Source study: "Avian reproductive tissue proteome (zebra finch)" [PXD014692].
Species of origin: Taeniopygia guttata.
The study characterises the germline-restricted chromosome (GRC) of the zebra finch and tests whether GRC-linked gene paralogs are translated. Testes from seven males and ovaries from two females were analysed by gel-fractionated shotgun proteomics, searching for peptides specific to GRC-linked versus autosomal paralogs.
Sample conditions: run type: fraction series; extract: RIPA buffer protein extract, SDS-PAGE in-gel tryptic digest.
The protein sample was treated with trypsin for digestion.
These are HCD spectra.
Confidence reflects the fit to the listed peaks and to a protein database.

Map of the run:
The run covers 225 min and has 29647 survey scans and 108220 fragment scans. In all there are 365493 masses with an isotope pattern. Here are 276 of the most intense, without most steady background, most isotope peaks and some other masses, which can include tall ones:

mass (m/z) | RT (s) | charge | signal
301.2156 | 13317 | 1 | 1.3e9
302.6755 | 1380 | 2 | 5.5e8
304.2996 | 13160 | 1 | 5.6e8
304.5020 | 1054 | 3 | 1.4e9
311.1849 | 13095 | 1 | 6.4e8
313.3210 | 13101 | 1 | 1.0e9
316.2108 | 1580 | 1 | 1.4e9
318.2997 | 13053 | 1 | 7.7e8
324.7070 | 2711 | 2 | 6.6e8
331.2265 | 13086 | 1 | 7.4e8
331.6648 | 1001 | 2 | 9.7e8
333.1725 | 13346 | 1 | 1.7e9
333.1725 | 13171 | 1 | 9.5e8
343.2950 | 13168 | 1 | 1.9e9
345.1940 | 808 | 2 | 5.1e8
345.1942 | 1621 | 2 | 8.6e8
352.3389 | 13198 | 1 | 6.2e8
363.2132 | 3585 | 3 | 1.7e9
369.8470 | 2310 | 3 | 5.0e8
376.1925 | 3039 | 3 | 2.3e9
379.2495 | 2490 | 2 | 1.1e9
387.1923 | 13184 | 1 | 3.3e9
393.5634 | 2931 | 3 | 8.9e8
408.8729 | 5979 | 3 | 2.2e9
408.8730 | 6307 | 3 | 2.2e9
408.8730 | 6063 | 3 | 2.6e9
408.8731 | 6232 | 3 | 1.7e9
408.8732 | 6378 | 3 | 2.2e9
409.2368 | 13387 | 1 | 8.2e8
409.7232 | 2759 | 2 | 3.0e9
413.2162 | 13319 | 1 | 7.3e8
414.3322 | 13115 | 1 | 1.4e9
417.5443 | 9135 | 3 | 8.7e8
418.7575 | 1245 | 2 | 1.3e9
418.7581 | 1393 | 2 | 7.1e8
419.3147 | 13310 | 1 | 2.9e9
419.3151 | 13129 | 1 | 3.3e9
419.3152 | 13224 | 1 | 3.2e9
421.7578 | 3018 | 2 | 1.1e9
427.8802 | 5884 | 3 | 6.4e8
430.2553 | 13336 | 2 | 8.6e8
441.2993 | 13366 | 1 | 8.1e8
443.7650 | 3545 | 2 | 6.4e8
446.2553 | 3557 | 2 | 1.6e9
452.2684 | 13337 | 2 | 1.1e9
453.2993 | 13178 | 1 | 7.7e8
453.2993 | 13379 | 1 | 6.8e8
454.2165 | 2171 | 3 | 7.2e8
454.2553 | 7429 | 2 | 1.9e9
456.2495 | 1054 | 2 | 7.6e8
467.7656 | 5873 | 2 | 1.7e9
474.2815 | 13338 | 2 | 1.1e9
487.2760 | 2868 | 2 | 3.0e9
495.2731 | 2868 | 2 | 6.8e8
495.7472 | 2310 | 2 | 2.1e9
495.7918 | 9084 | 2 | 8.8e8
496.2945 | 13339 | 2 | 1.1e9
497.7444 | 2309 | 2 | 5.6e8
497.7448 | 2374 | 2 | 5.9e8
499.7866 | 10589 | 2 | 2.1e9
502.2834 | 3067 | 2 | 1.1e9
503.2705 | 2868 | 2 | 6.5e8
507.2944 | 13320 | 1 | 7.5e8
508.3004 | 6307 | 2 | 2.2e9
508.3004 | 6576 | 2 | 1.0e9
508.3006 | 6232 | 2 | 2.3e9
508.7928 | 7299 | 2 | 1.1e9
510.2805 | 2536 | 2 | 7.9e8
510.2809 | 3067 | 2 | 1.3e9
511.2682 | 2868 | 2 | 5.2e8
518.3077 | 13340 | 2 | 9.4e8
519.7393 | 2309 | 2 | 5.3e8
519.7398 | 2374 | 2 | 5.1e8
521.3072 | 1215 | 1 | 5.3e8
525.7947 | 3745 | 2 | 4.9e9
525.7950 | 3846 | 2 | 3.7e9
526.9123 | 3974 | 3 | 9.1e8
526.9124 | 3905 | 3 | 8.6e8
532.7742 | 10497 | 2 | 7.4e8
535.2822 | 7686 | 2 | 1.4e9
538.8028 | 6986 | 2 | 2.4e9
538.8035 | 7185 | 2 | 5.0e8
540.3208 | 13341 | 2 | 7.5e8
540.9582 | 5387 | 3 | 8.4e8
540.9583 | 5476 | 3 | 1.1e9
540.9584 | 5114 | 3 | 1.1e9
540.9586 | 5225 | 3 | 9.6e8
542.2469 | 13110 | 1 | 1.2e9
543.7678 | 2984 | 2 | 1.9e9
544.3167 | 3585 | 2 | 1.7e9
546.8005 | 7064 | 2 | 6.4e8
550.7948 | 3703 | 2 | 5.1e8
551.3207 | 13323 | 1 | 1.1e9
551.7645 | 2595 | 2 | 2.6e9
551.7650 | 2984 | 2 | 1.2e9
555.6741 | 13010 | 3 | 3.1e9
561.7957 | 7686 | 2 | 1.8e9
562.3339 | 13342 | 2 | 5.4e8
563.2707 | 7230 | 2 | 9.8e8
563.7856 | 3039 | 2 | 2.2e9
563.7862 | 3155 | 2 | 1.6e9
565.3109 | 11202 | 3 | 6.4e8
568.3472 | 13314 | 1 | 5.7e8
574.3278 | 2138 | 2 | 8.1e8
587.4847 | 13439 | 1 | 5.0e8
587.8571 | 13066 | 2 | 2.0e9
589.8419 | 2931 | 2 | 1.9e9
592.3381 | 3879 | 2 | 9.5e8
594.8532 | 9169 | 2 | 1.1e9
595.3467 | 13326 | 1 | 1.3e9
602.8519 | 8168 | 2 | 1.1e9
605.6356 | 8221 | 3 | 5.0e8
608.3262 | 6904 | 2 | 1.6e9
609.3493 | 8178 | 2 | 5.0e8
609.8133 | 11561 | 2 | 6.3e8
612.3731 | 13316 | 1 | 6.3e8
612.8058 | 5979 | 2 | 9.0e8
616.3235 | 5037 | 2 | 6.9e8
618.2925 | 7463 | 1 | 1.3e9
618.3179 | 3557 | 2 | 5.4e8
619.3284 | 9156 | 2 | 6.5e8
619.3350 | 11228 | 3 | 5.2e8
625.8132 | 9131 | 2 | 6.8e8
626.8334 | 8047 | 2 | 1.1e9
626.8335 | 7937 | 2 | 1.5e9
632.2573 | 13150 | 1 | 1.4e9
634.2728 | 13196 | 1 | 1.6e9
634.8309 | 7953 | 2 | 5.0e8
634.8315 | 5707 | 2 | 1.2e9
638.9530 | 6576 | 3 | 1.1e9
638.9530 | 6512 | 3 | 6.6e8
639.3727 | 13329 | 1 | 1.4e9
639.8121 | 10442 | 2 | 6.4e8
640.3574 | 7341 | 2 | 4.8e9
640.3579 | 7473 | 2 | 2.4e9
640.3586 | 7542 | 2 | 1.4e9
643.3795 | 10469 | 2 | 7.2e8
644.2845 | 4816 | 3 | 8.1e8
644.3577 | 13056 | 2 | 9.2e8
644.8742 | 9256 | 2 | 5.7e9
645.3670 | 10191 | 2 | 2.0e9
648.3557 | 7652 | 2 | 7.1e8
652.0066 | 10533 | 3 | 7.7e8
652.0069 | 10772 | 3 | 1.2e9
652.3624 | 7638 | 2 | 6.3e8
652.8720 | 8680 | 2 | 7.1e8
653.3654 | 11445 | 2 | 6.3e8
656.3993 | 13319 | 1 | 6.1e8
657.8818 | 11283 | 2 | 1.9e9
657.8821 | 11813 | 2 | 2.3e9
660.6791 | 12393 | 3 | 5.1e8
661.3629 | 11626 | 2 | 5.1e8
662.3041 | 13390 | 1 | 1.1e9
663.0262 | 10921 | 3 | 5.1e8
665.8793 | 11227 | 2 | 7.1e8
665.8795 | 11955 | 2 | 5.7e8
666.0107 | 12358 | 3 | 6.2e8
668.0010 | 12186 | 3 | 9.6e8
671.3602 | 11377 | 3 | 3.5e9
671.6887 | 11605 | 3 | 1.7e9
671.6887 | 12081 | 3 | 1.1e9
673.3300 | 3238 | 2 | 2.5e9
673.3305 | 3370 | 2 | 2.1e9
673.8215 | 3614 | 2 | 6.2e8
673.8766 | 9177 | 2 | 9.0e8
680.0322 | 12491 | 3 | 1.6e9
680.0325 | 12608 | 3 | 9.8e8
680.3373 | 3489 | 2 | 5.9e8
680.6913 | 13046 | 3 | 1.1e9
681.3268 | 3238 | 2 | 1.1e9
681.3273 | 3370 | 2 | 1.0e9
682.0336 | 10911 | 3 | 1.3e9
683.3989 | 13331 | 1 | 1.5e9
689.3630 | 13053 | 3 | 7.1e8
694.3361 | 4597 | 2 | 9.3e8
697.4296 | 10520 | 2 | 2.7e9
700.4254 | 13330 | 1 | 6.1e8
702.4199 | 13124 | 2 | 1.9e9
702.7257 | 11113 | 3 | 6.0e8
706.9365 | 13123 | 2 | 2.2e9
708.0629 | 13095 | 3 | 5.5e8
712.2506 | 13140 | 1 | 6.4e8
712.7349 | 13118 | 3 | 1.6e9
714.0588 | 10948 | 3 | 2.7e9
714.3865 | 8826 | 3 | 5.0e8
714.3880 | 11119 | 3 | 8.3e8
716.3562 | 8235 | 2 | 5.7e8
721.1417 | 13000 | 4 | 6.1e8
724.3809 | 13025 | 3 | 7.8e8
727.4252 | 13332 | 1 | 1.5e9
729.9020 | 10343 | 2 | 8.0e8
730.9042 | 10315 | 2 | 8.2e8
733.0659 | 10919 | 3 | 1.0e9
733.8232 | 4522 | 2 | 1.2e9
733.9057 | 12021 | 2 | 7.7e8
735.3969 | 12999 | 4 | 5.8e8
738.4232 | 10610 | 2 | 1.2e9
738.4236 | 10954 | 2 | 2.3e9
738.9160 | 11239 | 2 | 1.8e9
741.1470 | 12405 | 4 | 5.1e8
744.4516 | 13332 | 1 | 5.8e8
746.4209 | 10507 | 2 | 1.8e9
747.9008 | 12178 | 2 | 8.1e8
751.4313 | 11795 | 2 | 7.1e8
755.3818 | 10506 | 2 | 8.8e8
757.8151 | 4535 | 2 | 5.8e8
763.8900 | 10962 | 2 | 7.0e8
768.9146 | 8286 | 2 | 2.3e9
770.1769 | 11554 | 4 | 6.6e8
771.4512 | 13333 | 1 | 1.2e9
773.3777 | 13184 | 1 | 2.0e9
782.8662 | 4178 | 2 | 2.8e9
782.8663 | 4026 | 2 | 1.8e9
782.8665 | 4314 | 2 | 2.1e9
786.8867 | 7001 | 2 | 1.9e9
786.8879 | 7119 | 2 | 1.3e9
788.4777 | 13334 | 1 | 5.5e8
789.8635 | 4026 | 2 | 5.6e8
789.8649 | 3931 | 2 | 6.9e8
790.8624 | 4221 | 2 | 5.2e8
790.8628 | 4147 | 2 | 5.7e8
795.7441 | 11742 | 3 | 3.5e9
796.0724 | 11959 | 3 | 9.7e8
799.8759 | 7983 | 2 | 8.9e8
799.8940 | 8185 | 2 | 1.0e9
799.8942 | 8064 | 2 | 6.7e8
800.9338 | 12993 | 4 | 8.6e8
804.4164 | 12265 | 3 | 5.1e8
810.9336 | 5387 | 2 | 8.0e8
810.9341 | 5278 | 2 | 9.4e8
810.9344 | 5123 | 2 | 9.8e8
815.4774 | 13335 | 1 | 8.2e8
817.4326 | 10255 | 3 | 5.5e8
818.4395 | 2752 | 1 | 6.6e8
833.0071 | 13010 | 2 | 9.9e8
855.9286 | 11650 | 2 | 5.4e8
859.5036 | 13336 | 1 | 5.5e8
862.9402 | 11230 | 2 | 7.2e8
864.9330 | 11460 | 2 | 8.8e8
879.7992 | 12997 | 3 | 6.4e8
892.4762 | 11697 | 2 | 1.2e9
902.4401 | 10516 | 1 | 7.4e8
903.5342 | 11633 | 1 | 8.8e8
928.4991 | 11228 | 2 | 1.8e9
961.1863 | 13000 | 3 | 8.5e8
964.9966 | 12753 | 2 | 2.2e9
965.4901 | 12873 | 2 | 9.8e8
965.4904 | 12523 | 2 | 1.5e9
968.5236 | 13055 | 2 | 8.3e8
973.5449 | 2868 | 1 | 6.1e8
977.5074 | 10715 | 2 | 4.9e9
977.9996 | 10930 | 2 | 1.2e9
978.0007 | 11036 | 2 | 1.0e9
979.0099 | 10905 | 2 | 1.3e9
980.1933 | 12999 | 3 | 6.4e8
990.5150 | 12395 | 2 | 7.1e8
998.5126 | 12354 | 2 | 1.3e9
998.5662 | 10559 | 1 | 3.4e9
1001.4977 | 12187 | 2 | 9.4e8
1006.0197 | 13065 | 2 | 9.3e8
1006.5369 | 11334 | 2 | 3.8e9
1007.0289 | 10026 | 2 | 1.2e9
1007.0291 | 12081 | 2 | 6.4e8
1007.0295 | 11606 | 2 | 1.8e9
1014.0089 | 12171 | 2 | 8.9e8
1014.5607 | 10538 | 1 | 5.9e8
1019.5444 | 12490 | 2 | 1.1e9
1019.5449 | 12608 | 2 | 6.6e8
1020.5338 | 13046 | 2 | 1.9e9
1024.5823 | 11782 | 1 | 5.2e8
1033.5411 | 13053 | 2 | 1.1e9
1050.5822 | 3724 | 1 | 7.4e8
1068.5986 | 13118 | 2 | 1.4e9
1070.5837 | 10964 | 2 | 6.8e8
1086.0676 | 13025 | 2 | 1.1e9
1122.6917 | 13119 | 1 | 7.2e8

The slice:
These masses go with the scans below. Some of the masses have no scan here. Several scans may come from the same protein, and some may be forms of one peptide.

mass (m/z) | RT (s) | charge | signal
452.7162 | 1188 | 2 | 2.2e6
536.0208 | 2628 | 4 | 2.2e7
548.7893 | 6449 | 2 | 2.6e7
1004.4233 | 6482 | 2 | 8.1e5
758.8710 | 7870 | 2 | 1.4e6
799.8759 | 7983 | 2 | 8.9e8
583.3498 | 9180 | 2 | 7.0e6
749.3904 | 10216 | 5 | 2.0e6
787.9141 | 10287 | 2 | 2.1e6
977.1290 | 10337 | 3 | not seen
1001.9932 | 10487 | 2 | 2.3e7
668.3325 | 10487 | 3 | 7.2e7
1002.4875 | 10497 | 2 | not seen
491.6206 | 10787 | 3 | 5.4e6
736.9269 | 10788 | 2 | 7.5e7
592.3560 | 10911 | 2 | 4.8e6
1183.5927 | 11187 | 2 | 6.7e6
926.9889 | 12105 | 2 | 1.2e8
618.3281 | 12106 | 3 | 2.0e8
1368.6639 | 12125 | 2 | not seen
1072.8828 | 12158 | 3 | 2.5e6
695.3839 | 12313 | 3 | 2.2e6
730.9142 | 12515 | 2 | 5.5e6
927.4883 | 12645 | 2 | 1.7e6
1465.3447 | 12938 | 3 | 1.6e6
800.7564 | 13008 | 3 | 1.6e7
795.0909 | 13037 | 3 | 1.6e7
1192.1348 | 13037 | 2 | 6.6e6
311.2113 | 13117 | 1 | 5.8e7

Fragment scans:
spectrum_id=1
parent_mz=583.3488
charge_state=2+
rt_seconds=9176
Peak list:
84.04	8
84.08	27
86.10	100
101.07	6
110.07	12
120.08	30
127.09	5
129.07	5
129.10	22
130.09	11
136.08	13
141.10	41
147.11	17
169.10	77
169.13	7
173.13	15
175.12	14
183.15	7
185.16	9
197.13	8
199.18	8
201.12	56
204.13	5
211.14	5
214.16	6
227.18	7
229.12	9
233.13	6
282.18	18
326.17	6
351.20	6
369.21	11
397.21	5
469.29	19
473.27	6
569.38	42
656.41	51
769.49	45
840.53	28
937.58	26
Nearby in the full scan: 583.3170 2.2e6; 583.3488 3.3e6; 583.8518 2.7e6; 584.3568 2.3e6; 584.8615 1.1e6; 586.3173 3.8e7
Ion assignments: imm(L/I) = 86.10, internal PA-CO = 141.10, internal PA = 169.10, y1 = 175.12, internal LP-CO = 183.15, internal LL-CO = 199.18, a2 = 201.12, internal LP = 211.14, internal LL = 227.18, b2 = 229.12, internal LPA = 282.18, b3 = 326.17, a4 = 369.21, b4 = 397.21, y9++ = 469.29, y5 = 569.38, y6 = 656.41, y7 = 769.49, y8 = 840.53, y9 = 937.58
Best match: DLPALSPLLAR [99%]

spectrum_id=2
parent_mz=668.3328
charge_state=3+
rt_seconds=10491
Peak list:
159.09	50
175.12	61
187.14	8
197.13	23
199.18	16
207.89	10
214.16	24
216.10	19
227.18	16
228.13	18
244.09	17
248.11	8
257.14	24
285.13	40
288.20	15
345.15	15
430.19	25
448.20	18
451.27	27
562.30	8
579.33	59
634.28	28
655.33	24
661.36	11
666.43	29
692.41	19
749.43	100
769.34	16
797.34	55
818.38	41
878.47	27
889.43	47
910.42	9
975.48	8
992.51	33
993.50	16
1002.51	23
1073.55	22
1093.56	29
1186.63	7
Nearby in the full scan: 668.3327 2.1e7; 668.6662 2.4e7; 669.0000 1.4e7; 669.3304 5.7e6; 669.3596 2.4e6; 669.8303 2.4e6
Ion assignments: imm(W) = 159.09, y1 = 175.12, internal TN = 216.10, internal NE = 244.09, a2 = 257.14, b2 = 285.13, y2 = 288.20, b3-H2O = 430.19, b3 = 448.20, y3 = 451.27, y4-NH3 = 562.30, y4 = 579.33, b4 = 634.28, y5 = 692.41, y6 = 749.43, a5 = 769.34, b5 = 797.34, y7 = 878.47, b6 = 910.42, y8-NH3 = 975.48, y8 = 992.51, y9 = 1093.56
Best match: HFYWYLTNEGIQYLR [99%]

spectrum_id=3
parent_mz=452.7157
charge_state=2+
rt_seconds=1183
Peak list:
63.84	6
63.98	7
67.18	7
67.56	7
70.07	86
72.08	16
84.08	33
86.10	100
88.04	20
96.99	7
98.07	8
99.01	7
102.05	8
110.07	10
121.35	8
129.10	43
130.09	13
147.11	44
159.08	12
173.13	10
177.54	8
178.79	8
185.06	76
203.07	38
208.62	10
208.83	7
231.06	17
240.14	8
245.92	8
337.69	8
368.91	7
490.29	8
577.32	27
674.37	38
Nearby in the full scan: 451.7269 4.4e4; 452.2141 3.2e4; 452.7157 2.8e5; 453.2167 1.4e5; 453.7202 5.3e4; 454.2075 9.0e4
Ion assignments: imm(P) = 70.07, imm(K-NH3) = 84.08, imm(L/I) = 86.10, a1 = 88.04, imm(E) = 102.05, y1-H2O = 129.10, y1-NH3 = 130.09, y1 = 147.11, a2 = 203.07, b2 = 231.06, y6++ = 337.69, y4 = 490.29, y5 = 577.32, y6 = 674.37
Best match: DDPSTIEK [75%] or another sequence or form [25%]

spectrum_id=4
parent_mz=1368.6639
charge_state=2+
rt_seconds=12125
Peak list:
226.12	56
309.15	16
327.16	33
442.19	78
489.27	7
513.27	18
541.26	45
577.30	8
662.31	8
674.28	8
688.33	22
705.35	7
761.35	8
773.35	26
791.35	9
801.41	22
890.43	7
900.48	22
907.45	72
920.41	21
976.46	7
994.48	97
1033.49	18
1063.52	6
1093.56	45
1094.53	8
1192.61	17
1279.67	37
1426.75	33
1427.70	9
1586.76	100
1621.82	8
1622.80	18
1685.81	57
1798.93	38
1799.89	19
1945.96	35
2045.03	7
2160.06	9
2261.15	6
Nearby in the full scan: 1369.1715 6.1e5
Ion assignments: internal PQ = 226.12, internal PQT-H2O = 309.15, internal PQT = 327.16, internal PQTD = 442.19, y4 = 489.27, internal PQTDV = 541.26, b6-H2O = 674.28, internal PQTDVF = 688.33, y6-H2O = 705.35, b7-H2O = 773.35, b7 = 791.35, y8-NH3 = 890.43, y8 = 907.45, b8-H2O = 920.41, y9-H2O = 976.46, y9 = 994.48, b9-H2O = 1033.49, y10 = 1093.56, y11 = 1192.61, y12 = 1279.67, y13 = 1426.75, y14 = 1586.76, y15 = 1685.81, y16 = 1798.93, y17 = 1945.96, y18 = 2045.03, y19 = 2160.06, y20 = 2261.15
Best match: SYPQTDVFLVC(cam)FSVVSPSSFENVK [99%]

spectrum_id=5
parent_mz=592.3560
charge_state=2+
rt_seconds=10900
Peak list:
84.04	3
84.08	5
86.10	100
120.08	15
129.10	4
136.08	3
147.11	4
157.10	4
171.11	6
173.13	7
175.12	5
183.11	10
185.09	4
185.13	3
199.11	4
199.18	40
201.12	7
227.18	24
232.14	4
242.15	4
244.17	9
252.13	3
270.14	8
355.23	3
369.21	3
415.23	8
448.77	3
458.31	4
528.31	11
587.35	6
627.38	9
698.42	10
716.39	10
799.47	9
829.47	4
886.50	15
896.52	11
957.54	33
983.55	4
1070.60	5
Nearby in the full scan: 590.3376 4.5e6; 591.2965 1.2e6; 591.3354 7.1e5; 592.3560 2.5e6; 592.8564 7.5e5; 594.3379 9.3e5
Ion assignments: imm(E-H2O) = 84.04, imm(L/I) = 86.10, internal GL = 171.11, y1 = 175.12, internal LA = 185.13, a2 = 199.18, b2 = 227.18, y2 = 232.14, internal LAG = 242.15, b4 = 355.23, y4 = 458.31, y5 = 587.35, y6 = 716.39, y7 = 829.47, y8 = 886.50, y9 = 957.54
Best match: LLAGLEELLGR [99%]

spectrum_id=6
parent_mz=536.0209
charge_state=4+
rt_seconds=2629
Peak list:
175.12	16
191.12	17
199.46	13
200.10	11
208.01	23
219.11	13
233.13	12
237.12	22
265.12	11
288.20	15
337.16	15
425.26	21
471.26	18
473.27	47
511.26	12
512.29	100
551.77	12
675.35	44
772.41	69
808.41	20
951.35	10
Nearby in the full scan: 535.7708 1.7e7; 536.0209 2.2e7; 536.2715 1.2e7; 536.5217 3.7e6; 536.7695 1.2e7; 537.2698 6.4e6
Ion assignments: y1 = 175.12, b2 = 200.10, y2 = 288.20, b3 = 337.16, y3 = 425.26, y4 = 512.29, y5 = 675.35, y6 = 772.41
Best match: AQHHHERPEFVPYSHLR picked at isotope +1 [99%]

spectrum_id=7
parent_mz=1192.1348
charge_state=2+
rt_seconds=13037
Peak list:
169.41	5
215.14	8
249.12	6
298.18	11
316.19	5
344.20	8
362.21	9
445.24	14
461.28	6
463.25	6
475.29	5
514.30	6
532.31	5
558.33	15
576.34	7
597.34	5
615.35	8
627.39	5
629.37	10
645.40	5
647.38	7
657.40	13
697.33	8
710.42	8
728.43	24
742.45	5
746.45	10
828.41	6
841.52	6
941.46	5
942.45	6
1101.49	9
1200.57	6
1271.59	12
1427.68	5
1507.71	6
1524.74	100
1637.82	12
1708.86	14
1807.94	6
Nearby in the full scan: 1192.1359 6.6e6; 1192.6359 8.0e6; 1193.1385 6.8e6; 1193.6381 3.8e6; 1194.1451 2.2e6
Ion assignments: b2 = 215.14, internal TF = 249.12, b3-H2O = 298.18, b3 = 316.19, internal LTF-H2O = 344.20, internal LTF = 362.21, b4-H2O = 445.24, internal TFLV = 461.28, b4 = 463.25, internal LTFL = 475.29, b5-H2O = 558.33, b5 = 576.34, b6-H2O = 657.40, y5 = 697.33, b7-H2O = 728.43, b7 = 746.45, b8-H2O = 841.52, y7 = 941.46, y8 = 1101.49, y9 = 1200.57, y10 = 1271.59, y12 = 1427.68, y13-NH3 = 1507.71, y13 = 1524.74, y14 = 1637.82, y15 = 1708.86, y16 = 1807.94
Best match: TLTFLVALPGVAVC(cam)MLNC(cam)YLK [99%]

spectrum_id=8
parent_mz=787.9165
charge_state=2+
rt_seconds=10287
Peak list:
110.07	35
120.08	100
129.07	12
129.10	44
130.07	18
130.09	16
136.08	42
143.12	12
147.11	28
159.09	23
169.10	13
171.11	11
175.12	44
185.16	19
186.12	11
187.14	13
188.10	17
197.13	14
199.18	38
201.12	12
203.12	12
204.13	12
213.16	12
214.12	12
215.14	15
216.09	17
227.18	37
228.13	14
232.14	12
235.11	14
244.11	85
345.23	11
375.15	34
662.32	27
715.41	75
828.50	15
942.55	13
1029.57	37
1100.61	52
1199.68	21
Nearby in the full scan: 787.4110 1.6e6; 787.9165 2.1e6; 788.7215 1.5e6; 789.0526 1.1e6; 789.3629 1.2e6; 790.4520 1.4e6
Ion assignments: internal VA-CO = 143.12, imm(W) = 159.09, internal VA = 171.11, y1 = 175.12, internal VL-CO = 185.16, internal VL = 213.16, internal NL = 228.13, y2 = 232.14, b2 = 244.11, y3 = 345.23, b3 = 375.15, y7 = 715.41, y8 = 828.50, y9 = 942.55, y10 = 1029.57, y11 = 1100.61, y12 = 1199.68
Best match: GWMVASNLPSSVLGR picked at isotope +1 [99%]

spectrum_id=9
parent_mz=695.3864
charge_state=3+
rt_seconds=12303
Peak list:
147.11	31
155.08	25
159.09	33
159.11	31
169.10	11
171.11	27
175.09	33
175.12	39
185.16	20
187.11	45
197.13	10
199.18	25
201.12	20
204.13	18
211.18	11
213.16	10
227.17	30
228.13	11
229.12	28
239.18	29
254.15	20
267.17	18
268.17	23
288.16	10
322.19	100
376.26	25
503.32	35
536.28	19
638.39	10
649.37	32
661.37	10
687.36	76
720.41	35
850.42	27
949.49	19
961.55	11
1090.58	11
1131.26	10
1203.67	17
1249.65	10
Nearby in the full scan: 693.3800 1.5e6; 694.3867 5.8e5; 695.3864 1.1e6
Ion assignments: a2 = 159.11, b2-H2O = 169.10, y1 = 175.12, b2 = 187.11, b3-H2O = 268.17, y2 = 322.19, y4 = 536.28, y5 = 649.37, y6 = 720.41, y8 = 961.55, y9 = 1090.58, y10 = 1203.67, b11 = 1249.65
Best match: VSVEVLDHLEQLALVDFR picked at isotope +2 [99%]

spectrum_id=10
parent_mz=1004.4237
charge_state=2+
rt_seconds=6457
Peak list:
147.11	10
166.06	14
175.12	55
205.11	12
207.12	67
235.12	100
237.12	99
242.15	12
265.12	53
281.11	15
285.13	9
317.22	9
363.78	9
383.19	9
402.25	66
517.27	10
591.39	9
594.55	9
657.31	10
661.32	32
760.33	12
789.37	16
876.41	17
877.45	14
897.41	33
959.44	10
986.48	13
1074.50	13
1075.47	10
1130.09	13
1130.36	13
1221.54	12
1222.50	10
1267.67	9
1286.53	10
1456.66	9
Ion assignments: none made
Best match: unknown

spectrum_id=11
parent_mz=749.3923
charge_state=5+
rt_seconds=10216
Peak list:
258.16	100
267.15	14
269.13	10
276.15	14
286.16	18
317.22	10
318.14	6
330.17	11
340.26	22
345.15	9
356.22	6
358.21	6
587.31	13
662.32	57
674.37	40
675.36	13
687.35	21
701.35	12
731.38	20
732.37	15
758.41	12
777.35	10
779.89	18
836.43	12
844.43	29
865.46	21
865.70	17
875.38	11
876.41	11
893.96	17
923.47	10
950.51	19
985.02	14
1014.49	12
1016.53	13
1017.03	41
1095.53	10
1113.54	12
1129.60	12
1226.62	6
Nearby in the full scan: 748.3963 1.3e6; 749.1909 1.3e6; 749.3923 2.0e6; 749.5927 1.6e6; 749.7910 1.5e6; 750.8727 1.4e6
Ion assignments: a2 = 258.16, y2 = 276.15, b2 = 286.16, internal PFL = 358.21, y10++ = 587.31, y6 = 674.37, y15++ = 844.43, y16++ = 893.96, y17++ = 950.51
Best match: WVPEITHHC(cam)PKTPFLLVGTQIDLRDDPSTIEK [60%] or another sequence or form [40%]

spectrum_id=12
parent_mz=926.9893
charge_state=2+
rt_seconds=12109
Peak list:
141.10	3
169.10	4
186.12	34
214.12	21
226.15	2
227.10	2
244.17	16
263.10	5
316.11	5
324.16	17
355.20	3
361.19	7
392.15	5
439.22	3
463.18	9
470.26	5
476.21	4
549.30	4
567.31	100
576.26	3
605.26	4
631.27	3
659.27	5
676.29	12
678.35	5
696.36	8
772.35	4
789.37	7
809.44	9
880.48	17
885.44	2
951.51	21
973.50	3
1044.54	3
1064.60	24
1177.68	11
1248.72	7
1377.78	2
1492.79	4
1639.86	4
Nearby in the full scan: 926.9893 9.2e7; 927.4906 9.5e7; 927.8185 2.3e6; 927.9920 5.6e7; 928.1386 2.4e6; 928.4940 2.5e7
Ion assignments: a2 = 186.12, b2 = 214.12, y2-H2O = 226.15, internal EP = 227.10, y2 = 244.17, internal FD = 263.10, internal DEA = 316.11, internal EPP = 324.16, y3-H2O = 355.20, b3 = 361.19, internal FDE = 392.15, internal FDEA = 463.18, y4 = 470.26, b4 = 476.21, y5-H2O = 549.30, y5 = 567.31, b5 = 605.26, b6-NH3 = 659.27, b6 = 676.29, y6-H2O = 678.35, y6 = 696.36, b7-NH3 = 772.35, b7 = 789.37, y7 = 809.44, y8 = 880.48, b8-NH3 = 885.44, y9 = 951.51, b9 = 973.50, b10 = 1044.54, y10 = 1064.60, y11 = 1177.68, y12 = 1248.72, y14 = 1492.79, y15 = 1639.86
Best match: NVFDEAILAALEPPEPK [99%]

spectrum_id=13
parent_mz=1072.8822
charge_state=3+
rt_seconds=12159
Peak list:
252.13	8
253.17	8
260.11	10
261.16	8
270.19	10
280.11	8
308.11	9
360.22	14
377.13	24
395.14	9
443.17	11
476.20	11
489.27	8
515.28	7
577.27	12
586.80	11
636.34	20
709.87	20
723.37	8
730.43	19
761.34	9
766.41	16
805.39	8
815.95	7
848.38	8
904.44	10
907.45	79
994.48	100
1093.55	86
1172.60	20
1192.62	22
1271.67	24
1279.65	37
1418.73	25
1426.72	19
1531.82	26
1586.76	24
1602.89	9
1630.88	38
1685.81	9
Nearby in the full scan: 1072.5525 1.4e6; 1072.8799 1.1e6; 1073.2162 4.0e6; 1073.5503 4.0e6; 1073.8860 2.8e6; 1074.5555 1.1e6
Relative to scan 4, the neutral mass is about 480.31 Da heavier. The peaks in common include that scan's y8, y9, y10, y11, y12, y13, y14 and y15. Moved by the same mass: scan 4's b7 to 1271.67 (b11 here).
Ion assignments: b2-NH3 = 253.17, internal VC(cam) = 260.11, internal FL = 261.16, b2 = 270.19, internal C(cam)F-CO = 280.11, internal C(cam)F = 308.11, y3 = 360.22, internal C(cam)FS-H2O = 377.13, internal C(cam)FS = 395.14, internal PQ(deam)TD = 443.17, y4 = 489.27, b10++ = 586.80, y5 = 636.34, b12++ = 709.87, y6 = 723.37, b6 = 730.43, b13++ = 766.41, b14++ = 815.95, y8 = 907.45, y9 = 994.48, y10 = 1093.55, b10 = 1172.60, y11 = 1192.62, b11 = 1271.67, y12 = 1279.65, b12 = 1418.73, y13 = 1426.72, b13 = 1531.82, y14 = 1586.76, a14 = 1602.89, b14 = 1630.88, y15 = 1685.81
Best match: LRPLSYPQ(deam)TDVFLVC(cam)FSVVSPSSFENVK [90%]

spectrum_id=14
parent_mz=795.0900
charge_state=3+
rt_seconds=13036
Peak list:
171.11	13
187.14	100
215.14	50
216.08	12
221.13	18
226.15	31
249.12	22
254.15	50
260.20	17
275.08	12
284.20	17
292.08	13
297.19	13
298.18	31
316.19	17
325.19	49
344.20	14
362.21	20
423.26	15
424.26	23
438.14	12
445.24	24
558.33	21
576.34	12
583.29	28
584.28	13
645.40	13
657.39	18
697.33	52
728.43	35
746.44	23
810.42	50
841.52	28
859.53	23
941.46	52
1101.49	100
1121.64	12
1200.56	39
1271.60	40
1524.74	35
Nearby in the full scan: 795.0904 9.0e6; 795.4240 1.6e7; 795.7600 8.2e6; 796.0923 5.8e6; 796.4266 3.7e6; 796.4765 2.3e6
Same neutral mass as scan 7, at another charge and at about the same time. Recurring here: scan 7's b5, b7, y5, y7, y8, y9, y10 and y13.
Ion assignments: internal VA = 171.11, a2 = 187.14, b2 = 215.14, internal TF-CO = 221.13, internal TF = 249.12, internal PGV = 254.15, y2 = 260.20, internal NC(cam) = 275.08, internal LVA = 284.20, internal C(cam)M = 292.08, b3-H2O = 298.18, b3 = 316.19, internal PGVA = 325.19, internal LTF-H2O = 344.20, internal LTF = 362.21, y3 = 423.26, internal PGVAV = 424.26, internal NC(cam)Y = 438.14, b4-H2O = 445.24, b5-H2O = 558.33, b5 = 576.34, y4 = 583.29, internal PGVAVC(cam) = 584.28, b6-H2O = 657.39, y5 = 697.33, b7-H2O = 728.43, b7 = 746.44, y6 = 810.42, b8-H2O = 841.52, b8 = 859.53, y7 = 941.46, y8 = 1101.49, y9 = 1200.56, y10 = 1271.60, y13 = 1524.74
Best match: TLTFLVALPGVAVC(cam)MLNC(cam)YLK [99%]

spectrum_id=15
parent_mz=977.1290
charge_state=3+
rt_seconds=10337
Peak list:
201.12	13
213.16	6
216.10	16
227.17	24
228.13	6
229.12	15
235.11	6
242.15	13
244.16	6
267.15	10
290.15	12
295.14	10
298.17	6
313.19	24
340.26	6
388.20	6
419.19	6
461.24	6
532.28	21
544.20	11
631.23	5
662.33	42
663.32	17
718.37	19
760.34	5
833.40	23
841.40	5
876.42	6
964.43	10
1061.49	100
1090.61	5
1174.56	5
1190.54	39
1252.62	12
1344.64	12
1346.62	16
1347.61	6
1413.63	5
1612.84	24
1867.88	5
Ion assignments: internal EV-CO = 201.12, internal VL = 213.16, internal NT = 216.10, internal EV = 229.12, internal IQ = 242.15, y2 = 290.15, b3 = 313.19, y3 = 419.19, y4 = 532.28, y6 = 718.37, y7 = 833.40, y8 = 964.43, y9 = 1061.49, y10 = 1190.54, b11 = 1252.62, y12 = 1346.62, b17 = 1867.88
Best match: AIQFADQLHEVNTDGVEPMDSVLEDR picked at isotope +1 [90%]

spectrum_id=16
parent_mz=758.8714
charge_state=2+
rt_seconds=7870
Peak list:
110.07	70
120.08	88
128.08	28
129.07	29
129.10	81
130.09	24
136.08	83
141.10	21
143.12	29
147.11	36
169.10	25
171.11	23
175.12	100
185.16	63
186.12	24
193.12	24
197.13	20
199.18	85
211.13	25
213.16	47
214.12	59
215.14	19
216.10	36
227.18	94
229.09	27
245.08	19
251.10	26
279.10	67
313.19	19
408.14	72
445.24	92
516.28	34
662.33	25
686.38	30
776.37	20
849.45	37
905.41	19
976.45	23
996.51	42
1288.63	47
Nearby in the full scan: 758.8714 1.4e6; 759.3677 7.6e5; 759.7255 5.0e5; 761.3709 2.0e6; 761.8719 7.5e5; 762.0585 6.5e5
Ion assignments: imm(F) = 120.08, y1-H2O = 129.10, y1-NH3 = 130.09, imm(Y) = 136.08, y1 = 147.11, y2-H2O = 186.12, a2 = 251.10, b2 = 279.10, b3 = 408.14, y5 = 445.24, y6 = 516.28, y8 = 686.38, y9 = 849.45, y10 = 996.51
Best match: YDEIFYGLAPSGGK [99%]

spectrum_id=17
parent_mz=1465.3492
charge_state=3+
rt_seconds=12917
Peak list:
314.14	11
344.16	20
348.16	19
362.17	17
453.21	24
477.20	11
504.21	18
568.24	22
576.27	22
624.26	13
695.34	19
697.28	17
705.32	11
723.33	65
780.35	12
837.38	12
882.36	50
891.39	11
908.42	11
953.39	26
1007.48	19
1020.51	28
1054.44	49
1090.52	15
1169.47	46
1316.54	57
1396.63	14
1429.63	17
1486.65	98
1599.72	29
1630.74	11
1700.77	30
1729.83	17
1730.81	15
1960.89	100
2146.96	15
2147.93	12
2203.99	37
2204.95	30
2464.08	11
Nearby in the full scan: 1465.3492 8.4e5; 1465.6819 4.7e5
Ion assignments: internal PSE = 314.14, internal TVM(ox) = 348.16, internal VFD = 362.17, y3 = 453.21, y8++ = 477.20, y4 = 568.24, internal PSEYV = 576.27, b5 = 624.26, a6 = 695.34, y5 = 697.28, b6-H2O = 705.32, b6 = 723.33, y7 = 882.36, y8 = 953.39, b9 = 1020.51, y9 = 1054.44, y10 = 1169.47, y11 = 1316.54, b12 = 1396.63, y12 = 1429.63, y13 = 1486.65, y14 = 1599.72, b14 = 1630.74, y15 = 1700.77, b15 = 1729.83, y17 = 1960.89, y19 = 2146.96, y20 = 2203.99, y22 = 2464.08
Best match: FPSEYVPTVFDNYAVTVM(ox)IGGEPYTLGLFDTAGQEDYDR picked at isotope +1 [99%]

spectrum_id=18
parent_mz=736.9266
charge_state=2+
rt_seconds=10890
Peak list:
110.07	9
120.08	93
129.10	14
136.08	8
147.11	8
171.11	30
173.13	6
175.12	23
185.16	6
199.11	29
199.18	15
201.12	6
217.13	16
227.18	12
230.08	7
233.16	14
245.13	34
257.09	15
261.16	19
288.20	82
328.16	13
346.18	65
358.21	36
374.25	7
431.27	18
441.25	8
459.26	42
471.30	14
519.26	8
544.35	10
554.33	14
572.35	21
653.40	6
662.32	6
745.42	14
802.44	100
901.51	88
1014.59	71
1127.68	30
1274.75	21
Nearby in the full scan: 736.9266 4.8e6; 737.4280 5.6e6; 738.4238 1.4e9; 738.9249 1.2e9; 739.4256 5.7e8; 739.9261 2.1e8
Ion assignments: imm(F) = 120.08, a2 = 171.11, y1 = 175.12, b2 = 199.11, internal LL-CO = 199.18, internal PF-CO = 217.13, internal LL = 227.18, internal FL-CO = 233.16, internal PF = 245.13, internal FL = 261.16, y2 = 288.20, b3-H2O = 328.16, b3 = 346.18, internal PFL = 358.21, internal FLL = 374.25, a4 = 431.27, b4-H2O = 441.25, b4 = 459.26, internal PFLL = 471.30, a5 = 544.35, b5-H2O = 554.33, b5 = 572.35, b6-H2O = 653.40, y6 = 745.42, y7 = 802.44, y8 = 901.51, y9 = 1014.59, y10 = 1127.68, y11 = 1274.75
Best match: TPFLLVGTQIDLR [99%]

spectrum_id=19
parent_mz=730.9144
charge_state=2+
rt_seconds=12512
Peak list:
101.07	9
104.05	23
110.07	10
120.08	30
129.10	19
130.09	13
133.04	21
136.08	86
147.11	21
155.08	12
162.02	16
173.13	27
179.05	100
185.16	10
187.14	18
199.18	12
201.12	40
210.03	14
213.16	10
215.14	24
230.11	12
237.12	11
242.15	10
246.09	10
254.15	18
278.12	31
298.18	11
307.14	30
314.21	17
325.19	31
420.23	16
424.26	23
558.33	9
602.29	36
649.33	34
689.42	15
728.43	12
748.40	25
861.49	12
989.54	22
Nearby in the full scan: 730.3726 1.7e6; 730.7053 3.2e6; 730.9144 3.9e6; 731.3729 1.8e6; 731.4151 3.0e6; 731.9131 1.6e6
Relative to scan 14, this peptide measures about 922.43 Da lighter. Shared peaks include that scan's b2. Moved by the same mass: scan 14's y8 to 179.05 (y1 here), y9 to 278.12 (y2 here), y13 to 602.29 (y6 here).
Ion assignments: imm(F) = 120.08, imm(C(cam)) = 133.04, y1 = 179.05, a2 = 187.14, b2 = 215.14, internal PGV = 254.15, y2 = 278.12, b3-H2O = 298.18, internal PGVA = 325.19, internal PGVAV = 424.26, b5-H2O = 558.33, y6 = 602.29, b7-H2O = 728.43
Best match: TLTFLVALPGVAVC(cam) [85%] or another sequence or form [15%]

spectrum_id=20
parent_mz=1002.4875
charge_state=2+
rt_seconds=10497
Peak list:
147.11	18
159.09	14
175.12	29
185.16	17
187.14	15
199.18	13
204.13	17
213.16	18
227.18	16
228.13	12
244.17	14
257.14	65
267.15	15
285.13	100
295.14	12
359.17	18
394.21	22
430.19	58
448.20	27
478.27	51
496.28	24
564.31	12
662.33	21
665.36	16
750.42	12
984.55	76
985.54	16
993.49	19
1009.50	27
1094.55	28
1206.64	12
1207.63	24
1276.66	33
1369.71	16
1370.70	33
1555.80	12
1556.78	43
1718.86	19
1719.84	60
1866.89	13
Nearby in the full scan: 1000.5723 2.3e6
Compared with scan 2, this peptide measures about 0.98 Da heavier. Shared peaks include scan 2's b2, b3 and y1. Shifted by that mass: that scan's y6 to 750.42, y8 to 993.49, y9 to 1094.55.
Ion assignments: imm(W) = 159.09, y1 = 175.12, a2 = 257.14, b2 = 285.13, b3-H2O = 430.19, b3 = 448.20, y6 = 750.42, y8 = 993.49, y9 = 1094.55, y10 = 1207.63, y11 = 1370.70, y12 = 1556.78, y13 = 1719.84, y14 = 1866.89
Best match: HFYWYLTNEGIQ(deam)YLR [90%]

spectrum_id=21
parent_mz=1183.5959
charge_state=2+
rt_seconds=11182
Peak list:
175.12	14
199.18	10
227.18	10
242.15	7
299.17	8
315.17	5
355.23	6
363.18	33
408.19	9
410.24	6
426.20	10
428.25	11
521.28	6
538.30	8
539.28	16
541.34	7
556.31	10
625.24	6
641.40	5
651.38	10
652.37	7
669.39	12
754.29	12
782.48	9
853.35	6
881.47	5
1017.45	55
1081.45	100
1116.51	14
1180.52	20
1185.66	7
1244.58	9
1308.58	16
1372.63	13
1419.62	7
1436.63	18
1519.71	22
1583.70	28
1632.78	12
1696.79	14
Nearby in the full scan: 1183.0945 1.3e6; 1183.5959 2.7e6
Ion assignments: none made
Best match: unassigned

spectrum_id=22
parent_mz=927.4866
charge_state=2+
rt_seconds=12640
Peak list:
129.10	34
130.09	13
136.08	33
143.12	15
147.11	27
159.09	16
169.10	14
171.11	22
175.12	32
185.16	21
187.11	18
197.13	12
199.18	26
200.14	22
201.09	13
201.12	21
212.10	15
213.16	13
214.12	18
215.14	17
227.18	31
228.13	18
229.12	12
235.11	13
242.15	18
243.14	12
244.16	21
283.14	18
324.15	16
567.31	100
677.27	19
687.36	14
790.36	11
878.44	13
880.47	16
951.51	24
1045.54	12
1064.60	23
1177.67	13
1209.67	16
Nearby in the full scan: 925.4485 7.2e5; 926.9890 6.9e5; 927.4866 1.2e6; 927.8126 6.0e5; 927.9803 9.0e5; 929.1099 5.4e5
Relative to scan 12, this peptide measures about 0.99 Da heavier. The peaks in common include scan 12's y2, y5, y8, y9, y10 and y11. Moved by the same mass: that scan's b6 to 677.27, b7 to 790.36, b10 to 1045.54.
Ion assignments: y1-H2O = 129.10, y1-NH3 = 130.09, y1 = 147.11, a2 = 187.11, y2 = 244.16, internal EPP = 324.15, y5 = 567.31, b6 = 677.27, b7 = 790.36, y8 = 880.47, y9 = 951.51, b10 = 1045.54, y10 = 1064.60, y11 = 1177.67
Best match: N(deam)VFDEAILAALEPPEPK [50%] or NVFDEAILAALEPPEPK picked at isotope +1 [10%] or another sequence or form [40%]

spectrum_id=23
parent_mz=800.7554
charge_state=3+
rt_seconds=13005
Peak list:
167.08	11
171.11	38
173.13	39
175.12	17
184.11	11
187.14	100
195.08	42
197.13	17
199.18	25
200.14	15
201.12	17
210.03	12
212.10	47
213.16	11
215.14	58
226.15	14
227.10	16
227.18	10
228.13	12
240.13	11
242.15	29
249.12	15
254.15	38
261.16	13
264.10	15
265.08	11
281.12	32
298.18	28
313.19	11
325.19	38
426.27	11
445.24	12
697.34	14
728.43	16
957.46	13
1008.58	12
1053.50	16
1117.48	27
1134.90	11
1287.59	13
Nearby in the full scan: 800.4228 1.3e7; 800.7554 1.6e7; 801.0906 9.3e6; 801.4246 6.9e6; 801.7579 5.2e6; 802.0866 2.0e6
Ion assignments: a2 = 187.14, b2-H2O = 197.13, b2 = 215.14, internal GVA = 228.13, b3-H2O = 298.18, internal PGVA = 325.19, b4-H2O = 445.24, y5 = 697.34, b7-H2O = 728.43, y7 = 957.46, y8-CH4SO = 1053.50, y8 = 1117.48, y10 = 1287.59
Best match: TLTFLVALPGVAVC(cam)M(ox)LNC(cam)YLK picked at isotope +1 [85%] or another sequence or form [15%]

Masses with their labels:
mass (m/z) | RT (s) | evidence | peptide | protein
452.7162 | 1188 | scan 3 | DDPSTIEK (uncertain) | CDC42, if the peptide is right
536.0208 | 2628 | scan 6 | AQHHHERPEFVPYSHLR picked at isotope +1 | GATC
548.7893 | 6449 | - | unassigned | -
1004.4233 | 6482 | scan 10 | unassigned | -
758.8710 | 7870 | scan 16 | YDEIFYGLAPSGGK | EH domain containing 2 (A0A674GGA1)
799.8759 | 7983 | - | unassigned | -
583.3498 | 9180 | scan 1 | DLPALSPLLAR | EH domain containing 2 (A0A674GGA1)
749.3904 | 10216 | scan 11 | WVPEITHHC(cam)PKTPFLLVGTQIDLRDDPSTIEK (uncertain) | CDC42, if the peptide is right
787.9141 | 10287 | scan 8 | GWMVASNLPSSVLGR picked at isotope +1 | EH domain containing 2 (A0A674GGA1)
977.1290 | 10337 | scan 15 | AIQFADQLHEVNTDGVEPMDSVLEDR picked at isotope +1 | GATC
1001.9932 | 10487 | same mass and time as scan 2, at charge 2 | HFYWYLTNEGIQYLR | Ribosomal protein S10 (H0YU72)
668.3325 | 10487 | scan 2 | HFYWYLTNEGIQYLR | Ribosomal protein S10 (H0YU72)
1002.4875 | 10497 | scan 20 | HFYWYLTNEGIQ(deam)YLR | Ribosomal protein S10 (H0YU72)
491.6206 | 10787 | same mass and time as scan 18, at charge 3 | TPFLLVGTQIDLR | CDC42
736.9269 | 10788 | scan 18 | TPFLLVGTQIDLR | CDC42
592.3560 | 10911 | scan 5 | LLAGLEELLGR | EH domain containing 2 (A0A674GGA1)
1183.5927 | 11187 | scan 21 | unassigned | -
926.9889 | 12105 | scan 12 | NVFDEAILAALEPPEPK | CDC42
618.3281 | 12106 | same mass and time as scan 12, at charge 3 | NVFDEAILAALEPPEPK | CDC42
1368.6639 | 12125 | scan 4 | SYPQTDVFLVC(cam)FSVVSPSSFENVK | CDC42
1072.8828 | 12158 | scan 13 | LRPLSYPQ(deam)TDVFLVC(cam)FSVVSPSSFENVK | CDC42
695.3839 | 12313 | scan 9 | VSVEVLDHLEQLALVDFR picked at isotope +2 | GATC
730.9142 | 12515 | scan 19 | TLTFLVALPGVAVC(cam) | GATC
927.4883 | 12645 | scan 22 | N(deam)VFDEAILAALEPPEPK (uncertain) | CDC42, if the peptide is right
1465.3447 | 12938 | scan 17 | FPSEYVPTVFDNYAVTVM(ox)IGGEPYTLGLFDTAGQEDYDR picked at isotope +1 | CDC42
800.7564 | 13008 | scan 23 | TLTFLVALPGVAVC(cam)M(ox)LNC(cam)YLK picked at isotope +1 | GATC
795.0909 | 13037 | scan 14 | TLTFLVALPGVAVC(cam)MLNC(cam)YLK | GATC
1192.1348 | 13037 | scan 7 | TLTFLVALPGVAVC(cam)MLNC(cam)YLK | GATC
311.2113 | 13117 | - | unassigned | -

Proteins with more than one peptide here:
- Scans 1, 5, 8 and 16: 4 peptides of EH domain containing 2 (A0A674GGA1). These scans cover residues 276-297, 345-358 and 366-380 of its 435 residues.
- Scans 4, 12, 13, 17 and 18: 5 peptides of Cell division control protein 42 homolog (CDC42, A0A674HP54). These scans cover residues 28-94, 108-120 and 167-183 of its 302 residues. Scans 3, 11 and 22 may belong here too.
- Scans 6, 7, 9, 14, 15, 19 and 23: 5 peptides of Glutamyl-tRNA(Gln) amidotransferase subunit C, mitochondrial (GATC, A0A674HMN2). These scans cover residues 41-78, 85-102 and 113-138 of its 191 residues.